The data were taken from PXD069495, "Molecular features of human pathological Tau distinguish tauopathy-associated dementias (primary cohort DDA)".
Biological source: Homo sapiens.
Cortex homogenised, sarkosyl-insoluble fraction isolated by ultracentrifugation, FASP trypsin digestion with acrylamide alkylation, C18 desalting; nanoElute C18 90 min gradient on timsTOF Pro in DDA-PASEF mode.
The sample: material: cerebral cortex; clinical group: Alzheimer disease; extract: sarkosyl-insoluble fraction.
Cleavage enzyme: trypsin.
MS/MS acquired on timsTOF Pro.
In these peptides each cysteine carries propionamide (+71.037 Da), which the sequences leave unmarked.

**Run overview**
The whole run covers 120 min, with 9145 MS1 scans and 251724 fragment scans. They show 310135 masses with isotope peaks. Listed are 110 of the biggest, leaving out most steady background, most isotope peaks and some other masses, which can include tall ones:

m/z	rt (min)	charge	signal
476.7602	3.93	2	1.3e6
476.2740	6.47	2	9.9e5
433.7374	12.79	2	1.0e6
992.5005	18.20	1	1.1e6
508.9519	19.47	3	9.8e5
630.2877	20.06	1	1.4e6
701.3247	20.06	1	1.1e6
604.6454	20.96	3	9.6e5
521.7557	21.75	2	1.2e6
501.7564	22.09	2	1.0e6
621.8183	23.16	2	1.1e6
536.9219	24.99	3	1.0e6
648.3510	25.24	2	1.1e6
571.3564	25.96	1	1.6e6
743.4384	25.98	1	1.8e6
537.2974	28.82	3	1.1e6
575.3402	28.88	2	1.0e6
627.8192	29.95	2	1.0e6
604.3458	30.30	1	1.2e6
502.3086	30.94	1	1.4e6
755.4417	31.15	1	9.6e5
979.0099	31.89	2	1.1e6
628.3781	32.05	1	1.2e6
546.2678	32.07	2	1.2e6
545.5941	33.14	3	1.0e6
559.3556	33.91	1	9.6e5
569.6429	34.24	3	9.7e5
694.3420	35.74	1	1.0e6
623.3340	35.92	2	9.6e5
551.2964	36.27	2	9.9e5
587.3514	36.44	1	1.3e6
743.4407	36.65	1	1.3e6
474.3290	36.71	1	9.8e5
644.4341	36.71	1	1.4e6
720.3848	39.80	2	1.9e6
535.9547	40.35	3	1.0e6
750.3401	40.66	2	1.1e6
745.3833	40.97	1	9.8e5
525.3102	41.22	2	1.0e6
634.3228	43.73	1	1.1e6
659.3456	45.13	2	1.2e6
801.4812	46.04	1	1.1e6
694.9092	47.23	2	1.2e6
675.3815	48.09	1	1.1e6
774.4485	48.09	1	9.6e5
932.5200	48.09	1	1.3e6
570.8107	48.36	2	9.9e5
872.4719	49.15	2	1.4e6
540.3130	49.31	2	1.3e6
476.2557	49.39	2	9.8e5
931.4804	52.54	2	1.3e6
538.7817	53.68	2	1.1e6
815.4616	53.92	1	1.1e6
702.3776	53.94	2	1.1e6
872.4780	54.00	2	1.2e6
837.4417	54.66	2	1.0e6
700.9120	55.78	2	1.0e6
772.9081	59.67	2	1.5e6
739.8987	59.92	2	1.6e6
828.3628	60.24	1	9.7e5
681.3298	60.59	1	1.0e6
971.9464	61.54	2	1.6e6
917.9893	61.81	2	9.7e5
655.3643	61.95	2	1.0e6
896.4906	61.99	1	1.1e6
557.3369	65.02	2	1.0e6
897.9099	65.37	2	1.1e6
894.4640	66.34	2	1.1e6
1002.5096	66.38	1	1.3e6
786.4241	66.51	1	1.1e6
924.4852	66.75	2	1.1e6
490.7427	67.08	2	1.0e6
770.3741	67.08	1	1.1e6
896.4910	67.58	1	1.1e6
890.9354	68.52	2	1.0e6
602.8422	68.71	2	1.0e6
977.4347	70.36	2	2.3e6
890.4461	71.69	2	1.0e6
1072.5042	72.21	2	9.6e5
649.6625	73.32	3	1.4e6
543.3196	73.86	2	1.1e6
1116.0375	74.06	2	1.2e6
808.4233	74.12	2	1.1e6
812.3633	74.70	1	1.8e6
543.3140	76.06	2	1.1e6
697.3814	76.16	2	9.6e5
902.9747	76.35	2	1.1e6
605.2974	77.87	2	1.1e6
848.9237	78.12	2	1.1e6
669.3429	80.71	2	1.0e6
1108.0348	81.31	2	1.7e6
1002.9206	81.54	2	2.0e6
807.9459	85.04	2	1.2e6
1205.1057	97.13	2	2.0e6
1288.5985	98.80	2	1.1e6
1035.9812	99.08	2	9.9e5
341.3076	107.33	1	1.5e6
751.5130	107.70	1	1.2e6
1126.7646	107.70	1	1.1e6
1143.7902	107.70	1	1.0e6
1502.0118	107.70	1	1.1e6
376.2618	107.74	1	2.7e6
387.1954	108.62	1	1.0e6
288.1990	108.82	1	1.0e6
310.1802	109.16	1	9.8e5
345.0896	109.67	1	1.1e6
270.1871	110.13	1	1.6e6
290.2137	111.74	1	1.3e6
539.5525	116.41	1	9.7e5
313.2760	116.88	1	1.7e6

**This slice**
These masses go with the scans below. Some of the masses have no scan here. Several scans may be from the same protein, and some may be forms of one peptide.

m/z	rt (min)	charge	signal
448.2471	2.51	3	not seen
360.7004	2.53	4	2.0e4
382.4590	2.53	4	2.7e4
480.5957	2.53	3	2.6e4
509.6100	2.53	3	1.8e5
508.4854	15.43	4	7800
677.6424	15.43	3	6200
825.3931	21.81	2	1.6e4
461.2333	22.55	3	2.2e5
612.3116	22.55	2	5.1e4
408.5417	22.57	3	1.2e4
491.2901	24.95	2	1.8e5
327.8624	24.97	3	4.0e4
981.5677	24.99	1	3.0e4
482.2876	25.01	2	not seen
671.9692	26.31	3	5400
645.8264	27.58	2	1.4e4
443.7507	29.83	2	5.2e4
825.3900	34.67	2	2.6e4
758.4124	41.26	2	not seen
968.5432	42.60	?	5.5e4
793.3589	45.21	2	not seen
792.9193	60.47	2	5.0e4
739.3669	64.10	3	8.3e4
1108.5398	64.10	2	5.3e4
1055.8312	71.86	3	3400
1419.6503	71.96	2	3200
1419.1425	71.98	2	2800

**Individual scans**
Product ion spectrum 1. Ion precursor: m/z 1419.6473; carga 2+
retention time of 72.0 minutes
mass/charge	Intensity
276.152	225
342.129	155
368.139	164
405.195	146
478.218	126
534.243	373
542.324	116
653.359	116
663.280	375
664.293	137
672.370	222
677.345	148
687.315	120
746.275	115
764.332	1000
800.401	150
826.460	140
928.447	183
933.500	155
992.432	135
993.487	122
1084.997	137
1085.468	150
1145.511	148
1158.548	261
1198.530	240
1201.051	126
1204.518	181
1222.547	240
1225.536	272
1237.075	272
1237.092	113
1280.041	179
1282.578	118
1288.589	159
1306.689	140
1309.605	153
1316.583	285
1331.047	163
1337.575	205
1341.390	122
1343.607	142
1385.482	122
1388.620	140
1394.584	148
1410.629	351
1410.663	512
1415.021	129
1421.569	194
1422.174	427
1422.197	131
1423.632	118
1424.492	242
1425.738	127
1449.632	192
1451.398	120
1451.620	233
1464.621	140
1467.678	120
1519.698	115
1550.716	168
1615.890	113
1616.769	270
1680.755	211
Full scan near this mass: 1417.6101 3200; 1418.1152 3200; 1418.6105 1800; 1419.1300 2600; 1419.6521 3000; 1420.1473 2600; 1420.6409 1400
Candidates: {"ETVIVEEQTEETQVTEEVTEEEEK picked at isotope +1": "60%", "ETVIVEEQ[+0.9840]TEETQVTEEVTEEEEK": "20%"}
Matched peaks under the best match: 764.332 = y6; 663.280 = y5; 534.243 = y4; 1410.629 = p-NH3++; 1158.548 = b10; 1222.547 = y10; 276.152 = y2; 1449.632 = y12; 928.447 = b8; 1204.518 = y10-H2O; 1550.716 = y13; 800.401 = b7; 405.195 = y3; 1388.620 = b12; 992.432 = y8; 542.324 = b5; 653.359 = b6-H2O

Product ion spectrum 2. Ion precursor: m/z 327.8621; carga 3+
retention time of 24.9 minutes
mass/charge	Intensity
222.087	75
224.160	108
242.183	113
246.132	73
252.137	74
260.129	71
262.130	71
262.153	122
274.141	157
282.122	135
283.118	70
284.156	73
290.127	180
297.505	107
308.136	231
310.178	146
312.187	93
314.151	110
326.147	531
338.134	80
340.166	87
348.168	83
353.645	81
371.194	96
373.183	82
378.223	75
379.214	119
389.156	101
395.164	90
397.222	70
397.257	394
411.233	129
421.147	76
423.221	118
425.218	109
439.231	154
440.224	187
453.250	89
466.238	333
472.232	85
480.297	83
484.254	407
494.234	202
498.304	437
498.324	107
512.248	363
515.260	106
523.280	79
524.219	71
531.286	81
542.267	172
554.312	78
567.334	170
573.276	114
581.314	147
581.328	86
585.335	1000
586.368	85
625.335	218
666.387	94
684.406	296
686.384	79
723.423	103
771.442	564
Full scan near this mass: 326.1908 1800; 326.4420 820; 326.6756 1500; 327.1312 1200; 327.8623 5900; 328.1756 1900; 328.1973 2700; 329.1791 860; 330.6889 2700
Candidates: {"IPSVSTHIK": "95%"}
Matched peaks: 585.335 = b6; 771.442 = y7; 326.147 = int. STH; 498.304 = y4; 397.257 = y3; 684.406 = y6; 308.136 = int. STH-H2O; 567.334 = y5-H2O; 274.141 = int. SVS; 439.231 = int. STHI; 425.218 = int. VSTH; 371.194 = int. PSVS; 666.387 = y6-H2O; 480.297 = y4-H2O

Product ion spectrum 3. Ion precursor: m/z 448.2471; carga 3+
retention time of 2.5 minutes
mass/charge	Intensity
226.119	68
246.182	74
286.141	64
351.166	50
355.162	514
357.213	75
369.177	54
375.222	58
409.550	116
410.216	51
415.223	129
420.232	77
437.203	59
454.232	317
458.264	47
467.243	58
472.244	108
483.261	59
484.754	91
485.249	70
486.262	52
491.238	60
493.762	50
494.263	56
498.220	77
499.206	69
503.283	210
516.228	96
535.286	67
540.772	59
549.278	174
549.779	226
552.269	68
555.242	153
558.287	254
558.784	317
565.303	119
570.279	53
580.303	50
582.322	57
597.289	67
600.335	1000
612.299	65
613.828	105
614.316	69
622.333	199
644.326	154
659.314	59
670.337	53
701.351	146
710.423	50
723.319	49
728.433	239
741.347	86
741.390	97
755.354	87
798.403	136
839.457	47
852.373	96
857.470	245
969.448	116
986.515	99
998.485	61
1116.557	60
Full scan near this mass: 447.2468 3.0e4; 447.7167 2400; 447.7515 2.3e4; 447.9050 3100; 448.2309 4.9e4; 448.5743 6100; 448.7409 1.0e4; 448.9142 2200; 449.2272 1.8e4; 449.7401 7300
Candidates: {"VKEEEKPQEVK": "99%"}
Matched peaks: 600.335 = y5; 355.162 = int. PQE; 558.784 = y9++ 13C; 454.232 = int. PQEV; 558.287 = y9++; 857.470 = y7; 728.433 = y6; 549.779 = b9++ 13C; 503.283 = y4; 622.333 = y10++; 549.278 = b9++; 415.223 = y10+++; 986.515 = y8; 516.228 = int. KEEE; 484.754 = b8++; 420.232 = y7-H2O++; 357.213 = b3; 246.182 = y2; 485.249 = y8-NH3++; 226.119 = int. PQ; 597.289 = b5-H2O; 540.772 = b9-NH3++; 375.222 = y3; 582.322 = y5-H2O; 494.263 = y8++ 13C; 486.262 = b4; 493.762 = y8++; 710.423 = y6-H2O; 458.264 = a4; 839.457 = y7-H2O

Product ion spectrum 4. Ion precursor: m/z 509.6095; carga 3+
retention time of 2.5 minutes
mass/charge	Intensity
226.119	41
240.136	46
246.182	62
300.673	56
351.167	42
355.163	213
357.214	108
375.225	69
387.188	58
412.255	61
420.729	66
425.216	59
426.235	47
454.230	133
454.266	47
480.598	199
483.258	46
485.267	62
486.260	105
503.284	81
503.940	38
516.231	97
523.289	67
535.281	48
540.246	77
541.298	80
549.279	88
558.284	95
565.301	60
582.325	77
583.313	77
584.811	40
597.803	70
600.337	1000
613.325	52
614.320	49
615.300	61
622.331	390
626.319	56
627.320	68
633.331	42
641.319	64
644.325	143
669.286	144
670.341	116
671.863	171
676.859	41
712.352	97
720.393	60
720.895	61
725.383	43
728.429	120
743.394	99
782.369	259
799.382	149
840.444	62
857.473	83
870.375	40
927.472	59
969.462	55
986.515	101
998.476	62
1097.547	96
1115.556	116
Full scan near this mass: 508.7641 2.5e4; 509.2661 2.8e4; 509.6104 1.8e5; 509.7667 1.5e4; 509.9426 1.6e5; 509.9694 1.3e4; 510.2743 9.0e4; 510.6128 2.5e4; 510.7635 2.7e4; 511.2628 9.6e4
Compared with scan 3, the neutral mass is about 184.09 Da heavier. Recurring here: that scan's y3, y4, y5, y6, y7, y8, y9++ and y10++. Moved by the same mass, divided by the ion's charge: that scan's b3 to 541.298 (b5 here), b4 to 670.341 (b6 here), b9++ to 641.319 (b11++ here).
Candidates: {"SPVKEEEKPQEVK": "99%"}
Matched peaks: 600.337 = y5; 622.331 = y10++; 355.163 = int. PQE; 480.598 = y12+++; 671.863 = y11++; 799.382 = b7; 454.230 = int. PQEV; 728.429 = y6; 670.341 = b6; 1115.556 = y9; 357.214 = y3-H2O; 486.260 = y4-NH3; 986.515 = y8; 516.231 = int. KEEE; 712.352 = int. PVKEEE; 1097.547 = y9-H2O; 558.284 = y9++; 549.279 = y9-H2O++; 857.473 = y7; 503.284 = y4; 541.298 = b5; 583.313 = y5-NH3; 582.325 = y5-H2O; 375.225 = y3; 523.289 = b5-H2O; 420.729 = y7-NH3++; 641.319 = b11++; 246.182 = y2; 485.267 = y4-H2O; 840.444 = y7-NH3; 412.255 = b4; 720.895 = y12++ 13C; 720.393 = y12++; 927.472 = b8; 387.188 = int. KEE; 300.673 = y5++; 613.325 = y10-H2O++; 454.266 = int. PVKE; 483.258 = int. EKPQ; 226.119 = int. PQ

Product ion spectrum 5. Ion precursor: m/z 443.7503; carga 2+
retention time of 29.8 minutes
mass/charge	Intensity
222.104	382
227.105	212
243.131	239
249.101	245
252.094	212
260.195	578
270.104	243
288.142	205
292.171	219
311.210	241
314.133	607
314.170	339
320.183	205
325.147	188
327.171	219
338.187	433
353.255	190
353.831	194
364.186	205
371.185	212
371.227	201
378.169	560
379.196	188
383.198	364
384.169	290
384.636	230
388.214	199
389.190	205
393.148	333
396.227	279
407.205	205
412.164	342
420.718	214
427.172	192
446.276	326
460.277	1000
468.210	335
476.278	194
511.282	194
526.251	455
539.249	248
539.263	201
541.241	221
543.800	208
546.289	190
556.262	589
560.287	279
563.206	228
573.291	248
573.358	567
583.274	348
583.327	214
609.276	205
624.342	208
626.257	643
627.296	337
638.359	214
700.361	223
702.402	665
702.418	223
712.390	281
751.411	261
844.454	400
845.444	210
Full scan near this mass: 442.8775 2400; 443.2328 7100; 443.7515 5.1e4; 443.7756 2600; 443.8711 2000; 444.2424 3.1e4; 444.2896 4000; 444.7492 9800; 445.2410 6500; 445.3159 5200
Candidates: {"T[-18.0106]TELEALK": "45%", "TT[-18.0106]ELEALK": "45%"}
The peaks do not settle the modification site.
Matched peaks under the best match: 460.277 = y4; 702.402 = y6; 314.133 = b3; 556.262 = b5; 260.195 = y2; 573.358 = y5; 314.170 = int. LEA; 627.296 = b6

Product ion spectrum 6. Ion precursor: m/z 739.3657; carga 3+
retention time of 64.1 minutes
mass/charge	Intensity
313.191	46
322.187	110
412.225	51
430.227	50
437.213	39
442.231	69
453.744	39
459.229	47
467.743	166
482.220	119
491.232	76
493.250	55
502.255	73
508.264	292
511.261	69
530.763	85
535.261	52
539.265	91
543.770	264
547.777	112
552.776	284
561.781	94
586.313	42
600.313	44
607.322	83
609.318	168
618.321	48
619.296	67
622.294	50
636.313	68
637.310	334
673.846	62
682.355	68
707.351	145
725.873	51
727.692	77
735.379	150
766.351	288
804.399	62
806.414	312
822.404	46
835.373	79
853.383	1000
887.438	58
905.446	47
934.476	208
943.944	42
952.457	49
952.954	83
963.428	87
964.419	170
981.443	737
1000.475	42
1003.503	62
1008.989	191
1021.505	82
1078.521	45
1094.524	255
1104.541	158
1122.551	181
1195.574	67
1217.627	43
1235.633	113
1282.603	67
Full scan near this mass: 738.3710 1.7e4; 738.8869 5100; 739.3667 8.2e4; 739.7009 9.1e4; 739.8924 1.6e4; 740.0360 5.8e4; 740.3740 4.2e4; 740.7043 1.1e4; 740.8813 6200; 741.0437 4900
Candidates: {"AQLEGHAVQSTLQSEEWFR": "99%"}
Matched peaks: 853.383 = y6; 981.443 = y7; 637.310 = y4; 806.414 = b8; 508.264 = y3; 766.351 = y5; 552.776 = b11-H2O++; 1094.524 = y8; 934.476 = b9; 1008.989 = y17++; 1122.551 = b11; 964.419 = y7-NH3; 609.318 = b12-H2O++; 467.743 = b9++; 1104.541 = b11-H2O; 707.351 = b7; 482.220 = b5-NH3; 1235.633 = b12; 547.777 = y8++; 322.187 = y2; 561.781 = b11++; 963.428 = y7-H2O; 952.954 = y16++ 13C; 1021.505 = b10; 835.373 = y6-H2O; 491.232 = y7++; 502.255 = b10-H2O++; 511.261 = b10++; 442.231 = b4; 682.355 = b13++; 636.313 = b6; 1282.603 = y10; 619.296 = y4-H2O; 1195.574 = y9; 673.846 = b13-NH3++; 1003.503 = b10-H2O; 725.873 = b14++; 430.227 = int. QSTL; 952.457 = y16++; 618.321 = b12++; 459.229 = b9-NH3++; 313.191 = b3; 1217.627 = b12-H2O; 1000.475 = y17-NH3++; 943.944 = y16-NH3++; 437.213 = int. LEGH

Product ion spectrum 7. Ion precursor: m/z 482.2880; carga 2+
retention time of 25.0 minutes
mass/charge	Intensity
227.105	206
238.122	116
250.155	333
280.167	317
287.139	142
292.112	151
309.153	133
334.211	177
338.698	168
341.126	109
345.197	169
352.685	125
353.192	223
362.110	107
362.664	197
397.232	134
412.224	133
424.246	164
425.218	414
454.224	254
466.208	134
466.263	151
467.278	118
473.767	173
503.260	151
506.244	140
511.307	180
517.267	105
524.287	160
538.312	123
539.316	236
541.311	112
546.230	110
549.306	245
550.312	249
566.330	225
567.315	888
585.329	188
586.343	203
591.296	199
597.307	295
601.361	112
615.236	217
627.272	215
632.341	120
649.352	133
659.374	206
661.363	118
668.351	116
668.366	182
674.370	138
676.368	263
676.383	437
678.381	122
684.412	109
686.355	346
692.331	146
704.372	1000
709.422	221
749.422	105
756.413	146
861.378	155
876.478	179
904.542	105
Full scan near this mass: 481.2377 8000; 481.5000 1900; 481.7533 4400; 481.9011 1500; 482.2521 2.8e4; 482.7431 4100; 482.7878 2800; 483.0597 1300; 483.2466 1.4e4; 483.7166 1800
Candidates: {"IPSVST[-18.0106]HIK": "30%", "IPSVS[-18.0106]THIK": "25%", "IPS[-18.0106]VSTHIK": "20%"}
The peaks do not settle the modification site.
Matched peaks under the best match: 704.372 = b7; 567.315 = b6; 686.355 = b7-H2O; 280.167 = b3-H2O; 549.306 = b6-H2O; 539.316 = a6; 473.767 = p-NH3++; 466.263 = b5-H2O; 352.685 = b7++

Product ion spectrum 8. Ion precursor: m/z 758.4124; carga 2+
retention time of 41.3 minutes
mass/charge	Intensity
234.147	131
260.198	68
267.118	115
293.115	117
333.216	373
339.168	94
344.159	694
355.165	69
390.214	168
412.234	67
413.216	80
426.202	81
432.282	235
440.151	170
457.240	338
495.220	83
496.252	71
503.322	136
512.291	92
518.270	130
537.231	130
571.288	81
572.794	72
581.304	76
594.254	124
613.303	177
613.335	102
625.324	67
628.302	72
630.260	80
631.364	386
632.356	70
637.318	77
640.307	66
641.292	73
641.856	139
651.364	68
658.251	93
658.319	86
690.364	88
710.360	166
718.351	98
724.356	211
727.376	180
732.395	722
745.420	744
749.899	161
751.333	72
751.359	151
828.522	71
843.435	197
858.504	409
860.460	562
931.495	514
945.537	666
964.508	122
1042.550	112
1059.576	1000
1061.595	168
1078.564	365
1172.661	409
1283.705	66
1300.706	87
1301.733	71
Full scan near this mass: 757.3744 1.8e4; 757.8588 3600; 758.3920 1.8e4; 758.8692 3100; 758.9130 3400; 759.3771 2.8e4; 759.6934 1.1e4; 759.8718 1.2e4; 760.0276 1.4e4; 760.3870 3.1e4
Candidates: {"TNQLNSLNQAVVSK": "99%"}
Matched peaks: 1059.576 = y10; 745.420 = y7; 344.159 = b3; 945.537 = y9; 858.504 = y8; 1172.661 = y11; 333.216 = y3; 457.240 = b4; 432.282 = y4; 749.899 = p-NH3++; 641.856 = y12-H2O++; 503.322 = y5; 234.147 = y2; 1042.550 = y10-NH3; 1300.706 = y12; 658.319 = b6; 571.288 = b5; 413.216 = int. NQAV; 641.292 = b6-NH3; 640.307 = b6-H2O; 1283.705 = y12-NH3

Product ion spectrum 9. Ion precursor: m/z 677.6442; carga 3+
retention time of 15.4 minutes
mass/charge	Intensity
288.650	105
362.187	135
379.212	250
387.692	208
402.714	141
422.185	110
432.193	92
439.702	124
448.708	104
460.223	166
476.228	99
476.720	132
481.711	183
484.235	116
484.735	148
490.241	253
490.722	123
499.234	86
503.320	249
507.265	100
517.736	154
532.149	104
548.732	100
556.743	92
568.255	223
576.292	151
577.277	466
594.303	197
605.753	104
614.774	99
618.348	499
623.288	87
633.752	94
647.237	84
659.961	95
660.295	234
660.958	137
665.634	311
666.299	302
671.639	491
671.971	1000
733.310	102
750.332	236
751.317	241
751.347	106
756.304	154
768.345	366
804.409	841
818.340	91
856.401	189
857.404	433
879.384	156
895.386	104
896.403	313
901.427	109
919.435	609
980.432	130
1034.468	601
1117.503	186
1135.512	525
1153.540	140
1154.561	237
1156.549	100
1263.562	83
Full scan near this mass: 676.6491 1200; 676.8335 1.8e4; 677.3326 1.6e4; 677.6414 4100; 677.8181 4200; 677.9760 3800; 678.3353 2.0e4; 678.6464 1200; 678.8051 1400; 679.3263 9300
Candidates: {"QLHQSCQTDDGEDDLKK": "99%"}
Matched peaks: 671.971 = p-NH3+++; 804.409 = y7; 919.435 = y8; 1034.468 = y9; 1135.512 = y10; 618.348 = y5; 671.639 = p-H2O+++; 577.277 = b5-NH3; 768.345 = b6; 896.403 = b7; 490.241 = b4-NH3; 379.212 = b3; 503.320 = y4; 751.317 = b6-NH3; 750.332 = b6-H2O; 568.255 = y10++; 594.303 = b5; 1117.503 = y10-H2O; 460.223 = y8++; 879.384 = b7-NH3; 517.736 = y9++; 576.292 = b5-H2O; 402.714 = y7++; 362.187 = b3-NH3; 980.432 = b8-NH3; 439.702 = b7-H2O++; 490.722 = b8-NH3++; 901.427 = y8-H2O; 288.650 = b5-H2O++; 448.708 = b7++; 895.386 = y15++; 605.753 = b10-NH3++; 507.265 = b4; 633.752 = b11-H2O++; 556.743 = b9++; 818.340 = y14-NH3++; 623.288 = y11-H2O++; 499.234 = b8++; 1263.562 = y11

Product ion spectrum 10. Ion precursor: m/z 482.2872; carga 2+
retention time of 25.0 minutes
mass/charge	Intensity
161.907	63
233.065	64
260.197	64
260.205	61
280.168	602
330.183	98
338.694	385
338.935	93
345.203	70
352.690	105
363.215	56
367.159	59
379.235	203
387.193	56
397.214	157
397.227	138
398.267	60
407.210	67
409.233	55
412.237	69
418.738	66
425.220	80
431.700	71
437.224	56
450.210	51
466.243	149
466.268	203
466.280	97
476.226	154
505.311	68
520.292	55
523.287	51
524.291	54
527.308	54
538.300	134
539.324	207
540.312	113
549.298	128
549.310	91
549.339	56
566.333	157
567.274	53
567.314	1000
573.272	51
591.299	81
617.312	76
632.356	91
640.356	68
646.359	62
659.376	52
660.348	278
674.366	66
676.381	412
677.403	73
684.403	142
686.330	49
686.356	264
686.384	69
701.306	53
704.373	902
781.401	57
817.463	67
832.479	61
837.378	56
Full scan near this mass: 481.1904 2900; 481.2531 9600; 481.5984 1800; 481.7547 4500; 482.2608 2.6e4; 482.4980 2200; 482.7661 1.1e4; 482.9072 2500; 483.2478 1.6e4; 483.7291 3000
Candidates: {"IPSVST[-18.0106]HIK": "30%", "IPS[-18.0106]VSTHIK": "20%", "IPSVS[-18.0106]THIK": "20%", "PIS[-18.0106]VSTHIK": "5%"}
Matched peaks under the best match: 567.314 = b6; 704.373 = b7; 280.168 = b3-H2O; 676.381 = a7; 379.235 = b4-H2O; 466.268 = b5-H2O; 549.298 = b6-H2O; 352.690 = b7++; 549.310 = y5-H2O; 817.463 = b8; 260.197 = y2; 409.233 = b8++

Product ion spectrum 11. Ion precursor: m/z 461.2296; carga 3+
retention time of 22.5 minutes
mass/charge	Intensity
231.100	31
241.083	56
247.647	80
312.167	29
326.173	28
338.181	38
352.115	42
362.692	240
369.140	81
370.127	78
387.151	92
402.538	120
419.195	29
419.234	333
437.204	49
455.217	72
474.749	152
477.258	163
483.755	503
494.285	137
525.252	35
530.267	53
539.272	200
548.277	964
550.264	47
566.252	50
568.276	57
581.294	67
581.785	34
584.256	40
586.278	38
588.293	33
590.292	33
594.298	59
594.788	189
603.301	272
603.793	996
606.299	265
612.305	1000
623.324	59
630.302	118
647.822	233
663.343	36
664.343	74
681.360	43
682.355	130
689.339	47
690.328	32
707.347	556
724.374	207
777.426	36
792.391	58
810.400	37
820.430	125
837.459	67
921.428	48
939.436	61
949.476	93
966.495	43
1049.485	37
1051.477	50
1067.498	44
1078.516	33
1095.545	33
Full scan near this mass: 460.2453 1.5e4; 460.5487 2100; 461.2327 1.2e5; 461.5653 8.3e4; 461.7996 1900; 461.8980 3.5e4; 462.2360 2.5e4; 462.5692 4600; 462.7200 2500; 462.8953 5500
Candidates: {"SAQEEITEYRR": "99%"}
Matched peaks: 612.305 = y9++; 603.793 = y9-NH3++; 548.277 = y8++; 707.347 = y5-NH3; 483.755 = y7++; 419.234 = y6++; 603.301 = y9-H2O++; 606.299 = y4-NH3; 362.692 = y5++; 647.822 = y10++; 724.374 = y5; 539.272 = y8-H2O++; 477.258 = y3-NH3; 474.749 = y7-H2O++; 494.285 = y3; 820.430 = y6-NH3; 949.476 = y7-NH3; 387.151 = int. QEE; 369.140 = int. QEE-H2O; 247.647 = y3++; 837.459 = y6; 623.324 = y4; 550.264 = int. TEYR; 966.495 = y7; 1078.516 = y8-NH3; 1095.545 = y8; 231.100 = int. TE; 312.167 = y4++

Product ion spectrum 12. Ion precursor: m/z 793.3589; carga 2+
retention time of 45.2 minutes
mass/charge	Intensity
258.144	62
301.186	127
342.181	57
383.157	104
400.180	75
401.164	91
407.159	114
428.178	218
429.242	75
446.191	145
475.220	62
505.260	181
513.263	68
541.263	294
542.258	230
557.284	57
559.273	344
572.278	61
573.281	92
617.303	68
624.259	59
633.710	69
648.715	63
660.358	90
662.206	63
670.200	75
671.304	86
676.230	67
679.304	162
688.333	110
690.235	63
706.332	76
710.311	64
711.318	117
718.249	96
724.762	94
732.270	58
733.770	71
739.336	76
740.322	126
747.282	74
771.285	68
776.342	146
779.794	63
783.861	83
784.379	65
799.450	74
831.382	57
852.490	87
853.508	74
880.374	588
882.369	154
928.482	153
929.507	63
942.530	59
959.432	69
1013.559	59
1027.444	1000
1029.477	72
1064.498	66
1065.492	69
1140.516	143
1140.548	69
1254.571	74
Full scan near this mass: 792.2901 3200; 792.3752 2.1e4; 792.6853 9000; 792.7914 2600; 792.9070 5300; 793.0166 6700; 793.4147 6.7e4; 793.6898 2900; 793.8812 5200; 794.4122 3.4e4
Candidates: {"ETTNIFSNCGCVR": "99%"}
Matched peaks: 1027.444 = y8; 880.374 = y7; 559.273 = b5; 541.263 = b5-H2O; 428.178 = b4-H2O; 505.260 = y4; 679.304 = y5; 776.342 = b7-NH3; 446.191 = b4; 1140.516 = y9; 688.333 = b6-H2O; 706.332 = b6; 1254.571 = y10

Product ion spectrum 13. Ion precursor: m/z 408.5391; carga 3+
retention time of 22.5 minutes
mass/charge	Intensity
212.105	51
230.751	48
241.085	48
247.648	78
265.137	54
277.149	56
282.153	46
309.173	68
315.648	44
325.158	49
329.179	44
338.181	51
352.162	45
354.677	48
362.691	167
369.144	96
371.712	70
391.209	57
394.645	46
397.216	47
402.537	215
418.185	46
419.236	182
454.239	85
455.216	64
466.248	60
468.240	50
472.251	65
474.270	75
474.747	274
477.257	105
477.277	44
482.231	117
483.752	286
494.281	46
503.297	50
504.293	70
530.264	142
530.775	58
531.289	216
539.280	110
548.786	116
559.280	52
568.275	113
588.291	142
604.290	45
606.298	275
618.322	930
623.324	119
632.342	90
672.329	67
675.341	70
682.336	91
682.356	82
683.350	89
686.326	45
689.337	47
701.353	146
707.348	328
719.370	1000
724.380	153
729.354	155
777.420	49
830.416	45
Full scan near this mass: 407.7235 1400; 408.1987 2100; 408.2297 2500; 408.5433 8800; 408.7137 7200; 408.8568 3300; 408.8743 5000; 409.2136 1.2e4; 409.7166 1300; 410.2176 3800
Relative to scan 11, the neutral mass is about 158.07 Da lighter. The two peak together, so the shorter may have broken off the longer in the ion source. The peaks in common include scan 11's y3, y3++, y4, y5, y5++, y6++ and y7++.
Candidates: {"QEEITEYRR": "99%"}
Matched peaks: 707.348 = y5-NH3; 483.752 = y7++; 606.298 = y4-NH3; 474.747 = y7-H2O++; 402.537 = p-H2O+++; 419.236 = y6++; 362.691 = y5++; 724.380 = y5; 623.324 = y4; 482.231 = b4-H2O; 539.280 = y8-H2O++; 477.257 = y3-NH3; 369.144 = b3-H2O; 247.648 = y3++; 241.085 = b2-NH3; 494.281 = y3

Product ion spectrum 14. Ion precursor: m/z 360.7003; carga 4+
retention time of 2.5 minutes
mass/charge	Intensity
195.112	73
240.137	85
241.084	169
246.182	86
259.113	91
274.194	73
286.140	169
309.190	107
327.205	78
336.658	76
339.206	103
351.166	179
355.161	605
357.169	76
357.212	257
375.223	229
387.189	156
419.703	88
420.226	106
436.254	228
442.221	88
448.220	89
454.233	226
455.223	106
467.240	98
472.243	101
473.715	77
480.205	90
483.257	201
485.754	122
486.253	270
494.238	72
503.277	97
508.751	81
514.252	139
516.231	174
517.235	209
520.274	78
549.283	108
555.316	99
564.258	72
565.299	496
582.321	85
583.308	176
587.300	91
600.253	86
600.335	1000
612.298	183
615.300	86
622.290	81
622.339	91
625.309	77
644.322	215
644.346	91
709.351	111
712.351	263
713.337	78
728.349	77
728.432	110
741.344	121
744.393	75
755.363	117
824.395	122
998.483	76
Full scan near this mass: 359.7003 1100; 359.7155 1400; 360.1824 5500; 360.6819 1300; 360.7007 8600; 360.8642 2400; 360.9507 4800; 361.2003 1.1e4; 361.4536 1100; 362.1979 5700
Against scan 4, this peptide measures about 87.03 Da lighter. The two peak together, so the shorter may have broken off the longer in the ion source. Shared peaks include that scan's y2, y3, y4, y5, y6 and y10++. Shifted by that mass: that scan's b6 to 583.308 (b5 here), b7 to 712.351 (b6 here).
Candidates: {"PVKEEEKPQEVK": "99%"}
Matched peaks: 600.335 = y5; 355.161 = int. PQE; 565.299 = b5-H2O; 486.253 = y4-NH3; 712.351 = b6; 357.212 = y3-H2O; 375.223 = y3; 436.254 = b4-H2O; 483.257 = int. EKPQ; 583.308 = b5; 516.231 = int. KEEE; 387.189 = int. KEE; 728.432 = y6; 549.283 = y9-H2O++; 555.316 = a5; 503.277 = y4; 622.339 = y10++; 246.182 = y2; 582.321 = y5-H2O

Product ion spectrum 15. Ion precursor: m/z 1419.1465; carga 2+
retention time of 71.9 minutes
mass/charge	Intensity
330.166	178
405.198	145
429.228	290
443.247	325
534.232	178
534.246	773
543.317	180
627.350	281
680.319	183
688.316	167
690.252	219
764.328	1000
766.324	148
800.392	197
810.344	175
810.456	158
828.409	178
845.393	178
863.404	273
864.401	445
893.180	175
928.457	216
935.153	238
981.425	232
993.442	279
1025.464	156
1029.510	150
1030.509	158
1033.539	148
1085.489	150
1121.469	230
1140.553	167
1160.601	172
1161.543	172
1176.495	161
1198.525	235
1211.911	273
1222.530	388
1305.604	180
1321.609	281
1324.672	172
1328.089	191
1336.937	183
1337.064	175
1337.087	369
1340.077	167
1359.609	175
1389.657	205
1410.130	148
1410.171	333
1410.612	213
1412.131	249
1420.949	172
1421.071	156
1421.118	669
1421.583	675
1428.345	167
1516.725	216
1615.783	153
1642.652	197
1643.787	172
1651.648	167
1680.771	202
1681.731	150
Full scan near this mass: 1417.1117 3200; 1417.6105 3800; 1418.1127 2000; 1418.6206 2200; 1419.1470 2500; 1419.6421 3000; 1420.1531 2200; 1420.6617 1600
Candidates: {"ETVIVEEQTEETQVTEEVTEEEEK": "98%"}
Matched peaks: 764.328 = y6; 534.246 = y4; 1222.530 = y10; 443.247 = b4; 1321.609 = y11; 863.404 = y7; 1121.469 = y9; 928.457 = b8; 1516.725 = b13; 1410.612 = p-NH3++; 800.392 = b7; 330.166 = b3; 845.393 = y7-H2O; 1140.553 = b10-H2O; 1030.509 = b9 13C; 1615.783 = b14; 1029.510 = b9; 1410.130 = p-H2O++; 405.198 = y3

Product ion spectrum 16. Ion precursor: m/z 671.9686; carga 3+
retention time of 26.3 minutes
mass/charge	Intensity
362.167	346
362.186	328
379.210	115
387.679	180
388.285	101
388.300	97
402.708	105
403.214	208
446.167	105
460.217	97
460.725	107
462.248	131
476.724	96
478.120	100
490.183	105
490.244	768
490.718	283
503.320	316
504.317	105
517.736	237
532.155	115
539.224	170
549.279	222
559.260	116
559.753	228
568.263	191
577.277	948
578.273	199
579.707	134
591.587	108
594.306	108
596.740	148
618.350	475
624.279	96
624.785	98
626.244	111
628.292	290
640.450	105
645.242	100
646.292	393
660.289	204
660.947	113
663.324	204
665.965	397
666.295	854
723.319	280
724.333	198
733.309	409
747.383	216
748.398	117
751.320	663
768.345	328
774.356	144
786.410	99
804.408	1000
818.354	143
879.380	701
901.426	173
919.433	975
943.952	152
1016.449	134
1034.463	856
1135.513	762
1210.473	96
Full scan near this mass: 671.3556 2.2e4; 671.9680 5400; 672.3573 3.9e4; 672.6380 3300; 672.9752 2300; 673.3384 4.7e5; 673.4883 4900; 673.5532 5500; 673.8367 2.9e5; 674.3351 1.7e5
Relative to scan 9, the neutral mass is about 17.03 Da lighter. The peaks in common include scan 9's y7, y7++, y8, y8++, y9, y9++, y10 and y10++. Shifted by that mass: scan 9's b3 to 362.186, b4 to 490.244, b5 to 577.277, b6 to 751.320, b7 to 879.380.
Candidates: {"[-17.0265]-QLHQSCQTDDGEDDLKK": "99%"}
Matched peaks: 804.408 = y7; 919.433 = y8; 577.277 = b5; 1034.463 = y9; 666.295 = p-NH3+++; 490.244 = b4; 1135.513 = y10; 879.380 = b7; 751.320 = b6; 618.350 = y5; 733.309 = b6-H2O; 665.965 = p-H2O+++; 362.186 = b3; 503.320 = y4; 490.718 = b8++; 517.736 = y9++; 559.753 = y10-NH3++; 549.279 = a5; 747.383 = y6; 568.263 = y10++; 901.426 = y8-H2O; 539.224 = b9-H2O++; 596.740 = b10-H2O++; 818.354 = y14-NH3++; 1016.449 = y9-H2O; 462.248 = a4; 559.260 = b5-H2O; 379.210 = int. LHQ; 402.708 = y7++; 388.285 = y3; 786.410 = y7-H2O; 460.217 = y8++; 1210.473 = b10

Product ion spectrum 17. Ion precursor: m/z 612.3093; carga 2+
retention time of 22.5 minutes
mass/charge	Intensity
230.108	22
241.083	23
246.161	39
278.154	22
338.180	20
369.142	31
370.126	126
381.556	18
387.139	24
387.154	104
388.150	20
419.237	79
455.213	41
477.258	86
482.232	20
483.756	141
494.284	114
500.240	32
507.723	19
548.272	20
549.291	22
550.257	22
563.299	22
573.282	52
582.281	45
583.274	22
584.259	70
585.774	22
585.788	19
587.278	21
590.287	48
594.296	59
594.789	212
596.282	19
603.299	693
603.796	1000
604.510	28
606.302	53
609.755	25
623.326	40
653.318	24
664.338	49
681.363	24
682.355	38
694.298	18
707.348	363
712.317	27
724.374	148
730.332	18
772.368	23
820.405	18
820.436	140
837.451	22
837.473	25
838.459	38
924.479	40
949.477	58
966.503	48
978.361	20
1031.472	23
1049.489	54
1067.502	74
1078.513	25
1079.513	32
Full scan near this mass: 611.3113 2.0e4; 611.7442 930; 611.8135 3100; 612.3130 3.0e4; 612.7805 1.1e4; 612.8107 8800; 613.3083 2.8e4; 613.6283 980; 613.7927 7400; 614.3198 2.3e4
The same neutral mass as scan 13, in a different charge state and at about the same time. The peaks in common include that scan's y3, y4, y5, y6++ and y7++.
Candidates: {"QEEITEYRR": "99%"}
Matched peaks: 603.796 = p-NH3++; 603.299 = p-H2O++; 707.348 = y5-NH3; 724.374 = y5; 483.756 = y7++; 820.436 = y6-NH3; 370.126 = b3-NH3; 494.284 = y3; 387.154 = b3; 477.258 = y3-NH3; 419.237 = y6++; 584.259 = b5-NH3; 949.477 = y7-NH3; 1049.489 = b8; 606.302 = y4-NH3; 966.503 = y7; 623.326 = y4; 500.240 = b4; 1079.513 = y8-NH3 13C; 369.142 = b3-H2O; 712.317 = b6-H2O; 1078.513 = y8-NH3; 241.083 = b2-NH3; 1031.472 = b8-H2O; 583.274 = b5-H2O; 837.451 = y6; 482.232 = b4-H2O; 548.272 = y8++; 730.332 = b6

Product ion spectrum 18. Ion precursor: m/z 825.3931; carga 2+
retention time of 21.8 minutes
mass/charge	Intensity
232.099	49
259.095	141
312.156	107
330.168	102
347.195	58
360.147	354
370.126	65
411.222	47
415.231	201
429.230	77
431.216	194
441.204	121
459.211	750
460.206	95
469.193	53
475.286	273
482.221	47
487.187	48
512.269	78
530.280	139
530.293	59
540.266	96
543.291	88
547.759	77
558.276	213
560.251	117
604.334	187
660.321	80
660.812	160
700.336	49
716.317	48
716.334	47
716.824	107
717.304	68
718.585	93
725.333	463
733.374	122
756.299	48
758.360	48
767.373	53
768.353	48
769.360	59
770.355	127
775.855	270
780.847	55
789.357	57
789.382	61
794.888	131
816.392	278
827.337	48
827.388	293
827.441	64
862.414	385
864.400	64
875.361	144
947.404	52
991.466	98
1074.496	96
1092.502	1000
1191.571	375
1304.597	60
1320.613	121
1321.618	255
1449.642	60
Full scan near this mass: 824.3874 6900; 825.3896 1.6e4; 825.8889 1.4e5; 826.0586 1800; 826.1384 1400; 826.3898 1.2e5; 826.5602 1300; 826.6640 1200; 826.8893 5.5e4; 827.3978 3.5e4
Candidates: {"VTEEVTEEEEKEAK": "99%"}
Matched peaks: 1092.502 = y9; 459.211 = b4; 725.333 = y12++; 862.414 = y7; 1191.571 = y10; 816.392 = p-H2O++; 475.286 = y4; 775.855 = y13++; 558.276 = b5; 431.216 = a4; 604.334 = y5; 660.812 = y11++; 259.095 = int. EE; 530.280 = a5; 770.355 = b7-H2O; 733.374 = y6; 441.204 = b4-H2O; 1320.613 = y11; 312.156 = b3-H2O; 716.824 = b12++; 330.168 = b3; 991.466 = y8; 1074.496 = y9-H2O; 540.266 = b5-H2O; 1449.642 = y12; 347.195 = y3; 716.334 = y6-NH3

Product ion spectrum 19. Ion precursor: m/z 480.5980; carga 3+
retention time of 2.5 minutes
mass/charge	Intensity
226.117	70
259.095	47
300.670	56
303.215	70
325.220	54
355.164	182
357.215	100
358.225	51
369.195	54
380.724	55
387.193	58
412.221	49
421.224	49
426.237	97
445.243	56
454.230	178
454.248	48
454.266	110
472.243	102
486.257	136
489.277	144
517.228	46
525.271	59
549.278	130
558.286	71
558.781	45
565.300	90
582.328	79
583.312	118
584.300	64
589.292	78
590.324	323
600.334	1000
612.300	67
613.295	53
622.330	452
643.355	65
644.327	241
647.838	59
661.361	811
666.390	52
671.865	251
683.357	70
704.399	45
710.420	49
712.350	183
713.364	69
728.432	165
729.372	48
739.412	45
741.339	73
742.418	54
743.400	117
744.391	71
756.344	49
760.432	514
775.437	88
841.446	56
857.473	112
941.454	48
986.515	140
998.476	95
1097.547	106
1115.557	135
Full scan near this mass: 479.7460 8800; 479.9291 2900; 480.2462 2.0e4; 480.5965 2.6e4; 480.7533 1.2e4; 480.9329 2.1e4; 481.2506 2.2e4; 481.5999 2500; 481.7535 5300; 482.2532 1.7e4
The same neutral mass as scan 14, in a different charge state and at about the same time. Recurring here: that scan's b5, b6, y5, y6 and y10++.
Candidates: {"PVKEEEKPQEVK": "99%"}
Matched peaks: 600.334 = y5; 622.330 = y10++; 671.865 = y11++; 712.350 = b6; 355.164 = int. PQE; 454.230 = int. PQEV; 728.432 = y6; 986.515 = y8; 486.257 = y4-NH3; 1115.557 = y9; 549.278 = y9-H2O++; 583.312 = b5; 857.473 = y7; 454.266 = b4; 1097.547 = y9-H2O; 357.215 = y3-H2O; 565.300 = b5-H2O; 582.328 = y5-H2O; 589.292 = b10-NH3++; 558.286 = y9++; 226.117 = int. PQ; 300.670 = y5++; 325.220 = b3; 710.420 = y6-H2O; 259.095 = int. EE

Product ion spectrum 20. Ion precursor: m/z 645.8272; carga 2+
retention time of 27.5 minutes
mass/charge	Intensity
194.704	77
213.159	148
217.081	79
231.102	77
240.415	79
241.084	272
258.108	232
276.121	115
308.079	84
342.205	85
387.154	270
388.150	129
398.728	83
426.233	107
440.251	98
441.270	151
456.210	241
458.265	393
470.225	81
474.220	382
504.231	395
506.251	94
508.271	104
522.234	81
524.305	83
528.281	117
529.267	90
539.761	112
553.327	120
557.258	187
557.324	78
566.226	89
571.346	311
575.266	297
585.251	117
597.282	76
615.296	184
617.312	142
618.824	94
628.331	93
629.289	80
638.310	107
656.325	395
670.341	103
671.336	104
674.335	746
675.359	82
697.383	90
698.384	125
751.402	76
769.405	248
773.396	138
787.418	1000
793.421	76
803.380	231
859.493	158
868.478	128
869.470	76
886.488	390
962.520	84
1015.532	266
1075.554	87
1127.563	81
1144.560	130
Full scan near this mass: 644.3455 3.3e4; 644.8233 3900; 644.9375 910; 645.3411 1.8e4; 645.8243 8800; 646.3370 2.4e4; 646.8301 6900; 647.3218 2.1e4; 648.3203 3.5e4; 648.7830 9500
Candidates: {"SEKETVIVEEQ": "99%"}
Matched peaks: 787.418 = b7; 674.335 = b6; 504.231 = y4; 656.325 = b6-H2O; 886.488 = b8; 474.220 = b4; 575.266 = b5; 387.154 = y3-H2O; 1015.532 = b9; 769.405 = b7-H2O; 456.210 = b4-H2O; 258.108 = y2-H2O; 557.258 = b5-H2O; 441.270 = int. VIVE; 213.159 = int. VI; 617.312 = y5; 1144.560 = b10; 868.478 = b8-H2O; 276.121 = y2; 508.271 = b9++; 529.267 = y9-NH3++; 342.205 = int. IVE; 1127.563 = b10-NH3; 217.081 = b2; 869.470 = b8-NH3

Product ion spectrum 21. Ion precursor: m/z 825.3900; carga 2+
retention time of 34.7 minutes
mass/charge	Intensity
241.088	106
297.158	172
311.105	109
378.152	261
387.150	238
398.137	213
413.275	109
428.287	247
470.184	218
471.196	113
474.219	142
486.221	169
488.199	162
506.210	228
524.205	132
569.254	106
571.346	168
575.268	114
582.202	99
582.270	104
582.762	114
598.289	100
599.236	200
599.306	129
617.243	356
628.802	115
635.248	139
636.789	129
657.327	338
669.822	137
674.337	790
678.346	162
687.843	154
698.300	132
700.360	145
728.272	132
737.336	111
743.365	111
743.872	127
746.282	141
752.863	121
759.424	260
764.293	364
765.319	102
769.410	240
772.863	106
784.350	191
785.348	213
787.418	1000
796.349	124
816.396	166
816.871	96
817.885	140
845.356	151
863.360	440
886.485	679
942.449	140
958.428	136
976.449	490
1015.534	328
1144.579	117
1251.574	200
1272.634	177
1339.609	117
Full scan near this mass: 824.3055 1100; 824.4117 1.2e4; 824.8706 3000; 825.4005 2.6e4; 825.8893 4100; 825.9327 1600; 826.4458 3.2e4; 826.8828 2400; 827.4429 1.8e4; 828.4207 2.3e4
Against scan 20, the neutral mass is about 359.13 Da heavier. Shared peaks include scan 20's b4, b5, b6, b7, b8, b9 and b10. Shifted by that mass: that scan's y2 to 635.248 (y5 here), y4 to 863.360 (y7 here), y5 to 976.449 (y8 here).
Candidates: {"SEKETVIVEEQTEE": "99%"}
Matched peaks: 787.418 = b7; 674.337 = b6; 886.485 = b8; 976.449 = y8; 863.360 = y7; 764.293 = y6; 617.243 = y5-H2O; 1015.534 = b9; 378.152 = y3; 759.424 = a7; 769.410 = b7-H2O; 387.150 = int. EEQ; 506.210 = y4; 1272.634 = b11; 486.221 = int. VEEQ; 816.396 = p-H2O++; 678.346 = b12-H2O++; 488.199 = y4-H2O; 845.356 = y7-H2O; 474.219 = b4; 746.282 = y6-H2O; 635.248 = y5; 958.428 = y8-H2O; 743.872 = b13-NH3++ 13C; 1144.579 = b10; 575.268 = b5; 743.365 = b13-NH3++; 413.275 = int. TVIV; 772.863 = y13-H2O++; 816.871 = p-NH3++

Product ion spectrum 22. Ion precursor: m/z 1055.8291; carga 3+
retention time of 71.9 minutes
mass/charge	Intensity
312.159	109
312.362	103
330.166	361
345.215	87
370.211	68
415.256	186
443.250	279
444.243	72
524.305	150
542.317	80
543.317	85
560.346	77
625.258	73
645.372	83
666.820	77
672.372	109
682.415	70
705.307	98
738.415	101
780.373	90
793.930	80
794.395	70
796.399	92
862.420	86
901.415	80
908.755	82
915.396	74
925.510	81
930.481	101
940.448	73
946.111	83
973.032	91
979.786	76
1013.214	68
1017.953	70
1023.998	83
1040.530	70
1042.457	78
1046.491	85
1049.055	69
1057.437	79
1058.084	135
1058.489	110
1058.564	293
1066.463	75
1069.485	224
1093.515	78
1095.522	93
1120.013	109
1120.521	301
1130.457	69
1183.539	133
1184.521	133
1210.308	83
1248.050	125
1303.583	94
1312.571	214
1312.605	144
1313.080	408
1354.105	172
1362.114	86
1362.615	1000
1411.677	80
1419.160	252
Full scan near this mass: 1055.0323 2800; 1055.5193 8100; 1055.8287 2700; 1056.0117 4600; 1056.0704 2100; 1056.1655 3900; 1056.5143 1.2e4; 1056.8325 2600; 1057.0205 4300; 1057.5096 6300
Relative to scan 15, this peptide measures about 328.19 Da heavier. The peaks in common include scan 15's b3 and b4. Moved by the same mass: that scan's y4 to 862.420 (y7 here).
Candidates: {"ETVIVEEQTEETQVTEEVTEEEEKEAK": "60%"}
Matched peaks: 1313.080 = y22++ 13C; 330.166 = b3; 443.250 = b4; 1312.571 = y22++; 415.256 = a4; 524.305 = b5-H2O; 1183.539 = y20++; 1248.050 = y21++; 312.159 = b3-H2O; 1303.583 = y11-NH3; 862.420 = y7; 1362.114 = y23++; 946.111 = y24+++; 542.317 = b5

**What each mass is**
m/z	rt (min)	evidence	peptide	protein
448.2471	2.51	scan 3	VKEEEKPQEVK	NEFH
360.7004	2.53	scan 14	PVKEEEKPQEVK	NEFH
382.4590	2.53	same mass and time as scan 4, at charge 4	SPVKEEEKPQEVK	NEFH
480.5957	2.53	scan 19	PVKEEEKPQEVK	NEFH
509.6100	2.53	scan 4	SPVKEEEKPQEVK	NEFH
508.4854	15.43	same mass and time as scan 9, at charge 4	QLHQSCQTDDGEDDLKK	COPS2
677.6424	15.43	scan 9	QLHQSCQTDDGEDDLKK	COPS2
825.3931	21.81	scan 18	VTEEVTEEEEKEAK	NEFH
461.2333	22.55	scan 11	SAQEEITEYRR	NEFH
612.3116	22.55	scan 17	QEEITEYRR	NEFH
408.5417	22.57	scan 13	QEEITEYRR	NEFH
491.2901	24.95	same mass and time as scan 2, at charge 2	IPSVSTHIK	NEFH
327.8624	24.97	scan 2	IPSVSTHIK	NEFH
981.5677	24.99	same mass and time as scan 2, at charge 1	IPSVSTHIK	NEFH
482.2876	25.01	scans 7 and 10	IPSVST[-18.0106]HIK (only a guess)	NEFH, if the peptide is right
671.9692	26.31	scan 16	[-17.0265]-QLHQSCQTDDGEDDLKK	COPS2
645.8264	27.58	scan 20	SEKETVIVEEQ	NEFH
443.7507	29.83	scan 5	T[-18.0106]TELEALK (site uncertain)	NEFH
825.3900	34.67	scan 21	SEKETVIVEEQTEE	NEFH
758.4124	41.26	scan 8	TNQLNSLNQAVVSK	COPS2
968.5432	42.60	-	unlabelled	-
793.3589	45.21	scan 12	ETTNIFSNCGCVR	ATXN10
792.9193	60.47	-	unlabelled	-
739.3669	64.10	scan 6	AQLEGHAVQSTLQSEEWFR	NEFH
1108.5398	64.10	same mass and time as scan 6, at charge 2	AQLEGHAVQSTLQSEEWFR	NEFH
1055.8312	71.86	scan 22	ETVIVEEQTEETQVTEEVTEEEEKEAK (uncertain)	NEFH, if the peptide is right
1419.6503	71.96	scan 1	ETVIVEEQTEETQVTEEVTEEEEK picked at isotope +1 (modification uncertain)	NEFH
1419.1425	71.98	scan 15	ETVIVEEQTEETQVTEEVTEEEEK	NEFH

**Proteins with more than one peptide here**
- Scans 1, 2, 3, 4, 5, 6, 11, 13, 14, 15, 17, 18, 19, 20 and 21: 12 peptides of Neurofilament heavy polypeptide (NEFH, P12036). These scans cover residues 276-294, 313-323, 329-336, 429-437, 450-479 and 822-834 of its 1020 residues. Scans 7, 10 and 22 may belong here too.
- Scans 8, 9 and 16: 2 peptides of COP9 signalosome complex subunit 2 (COPS2, P61201). These scans cover residues 174-190 and 428-441 of its 443 residues.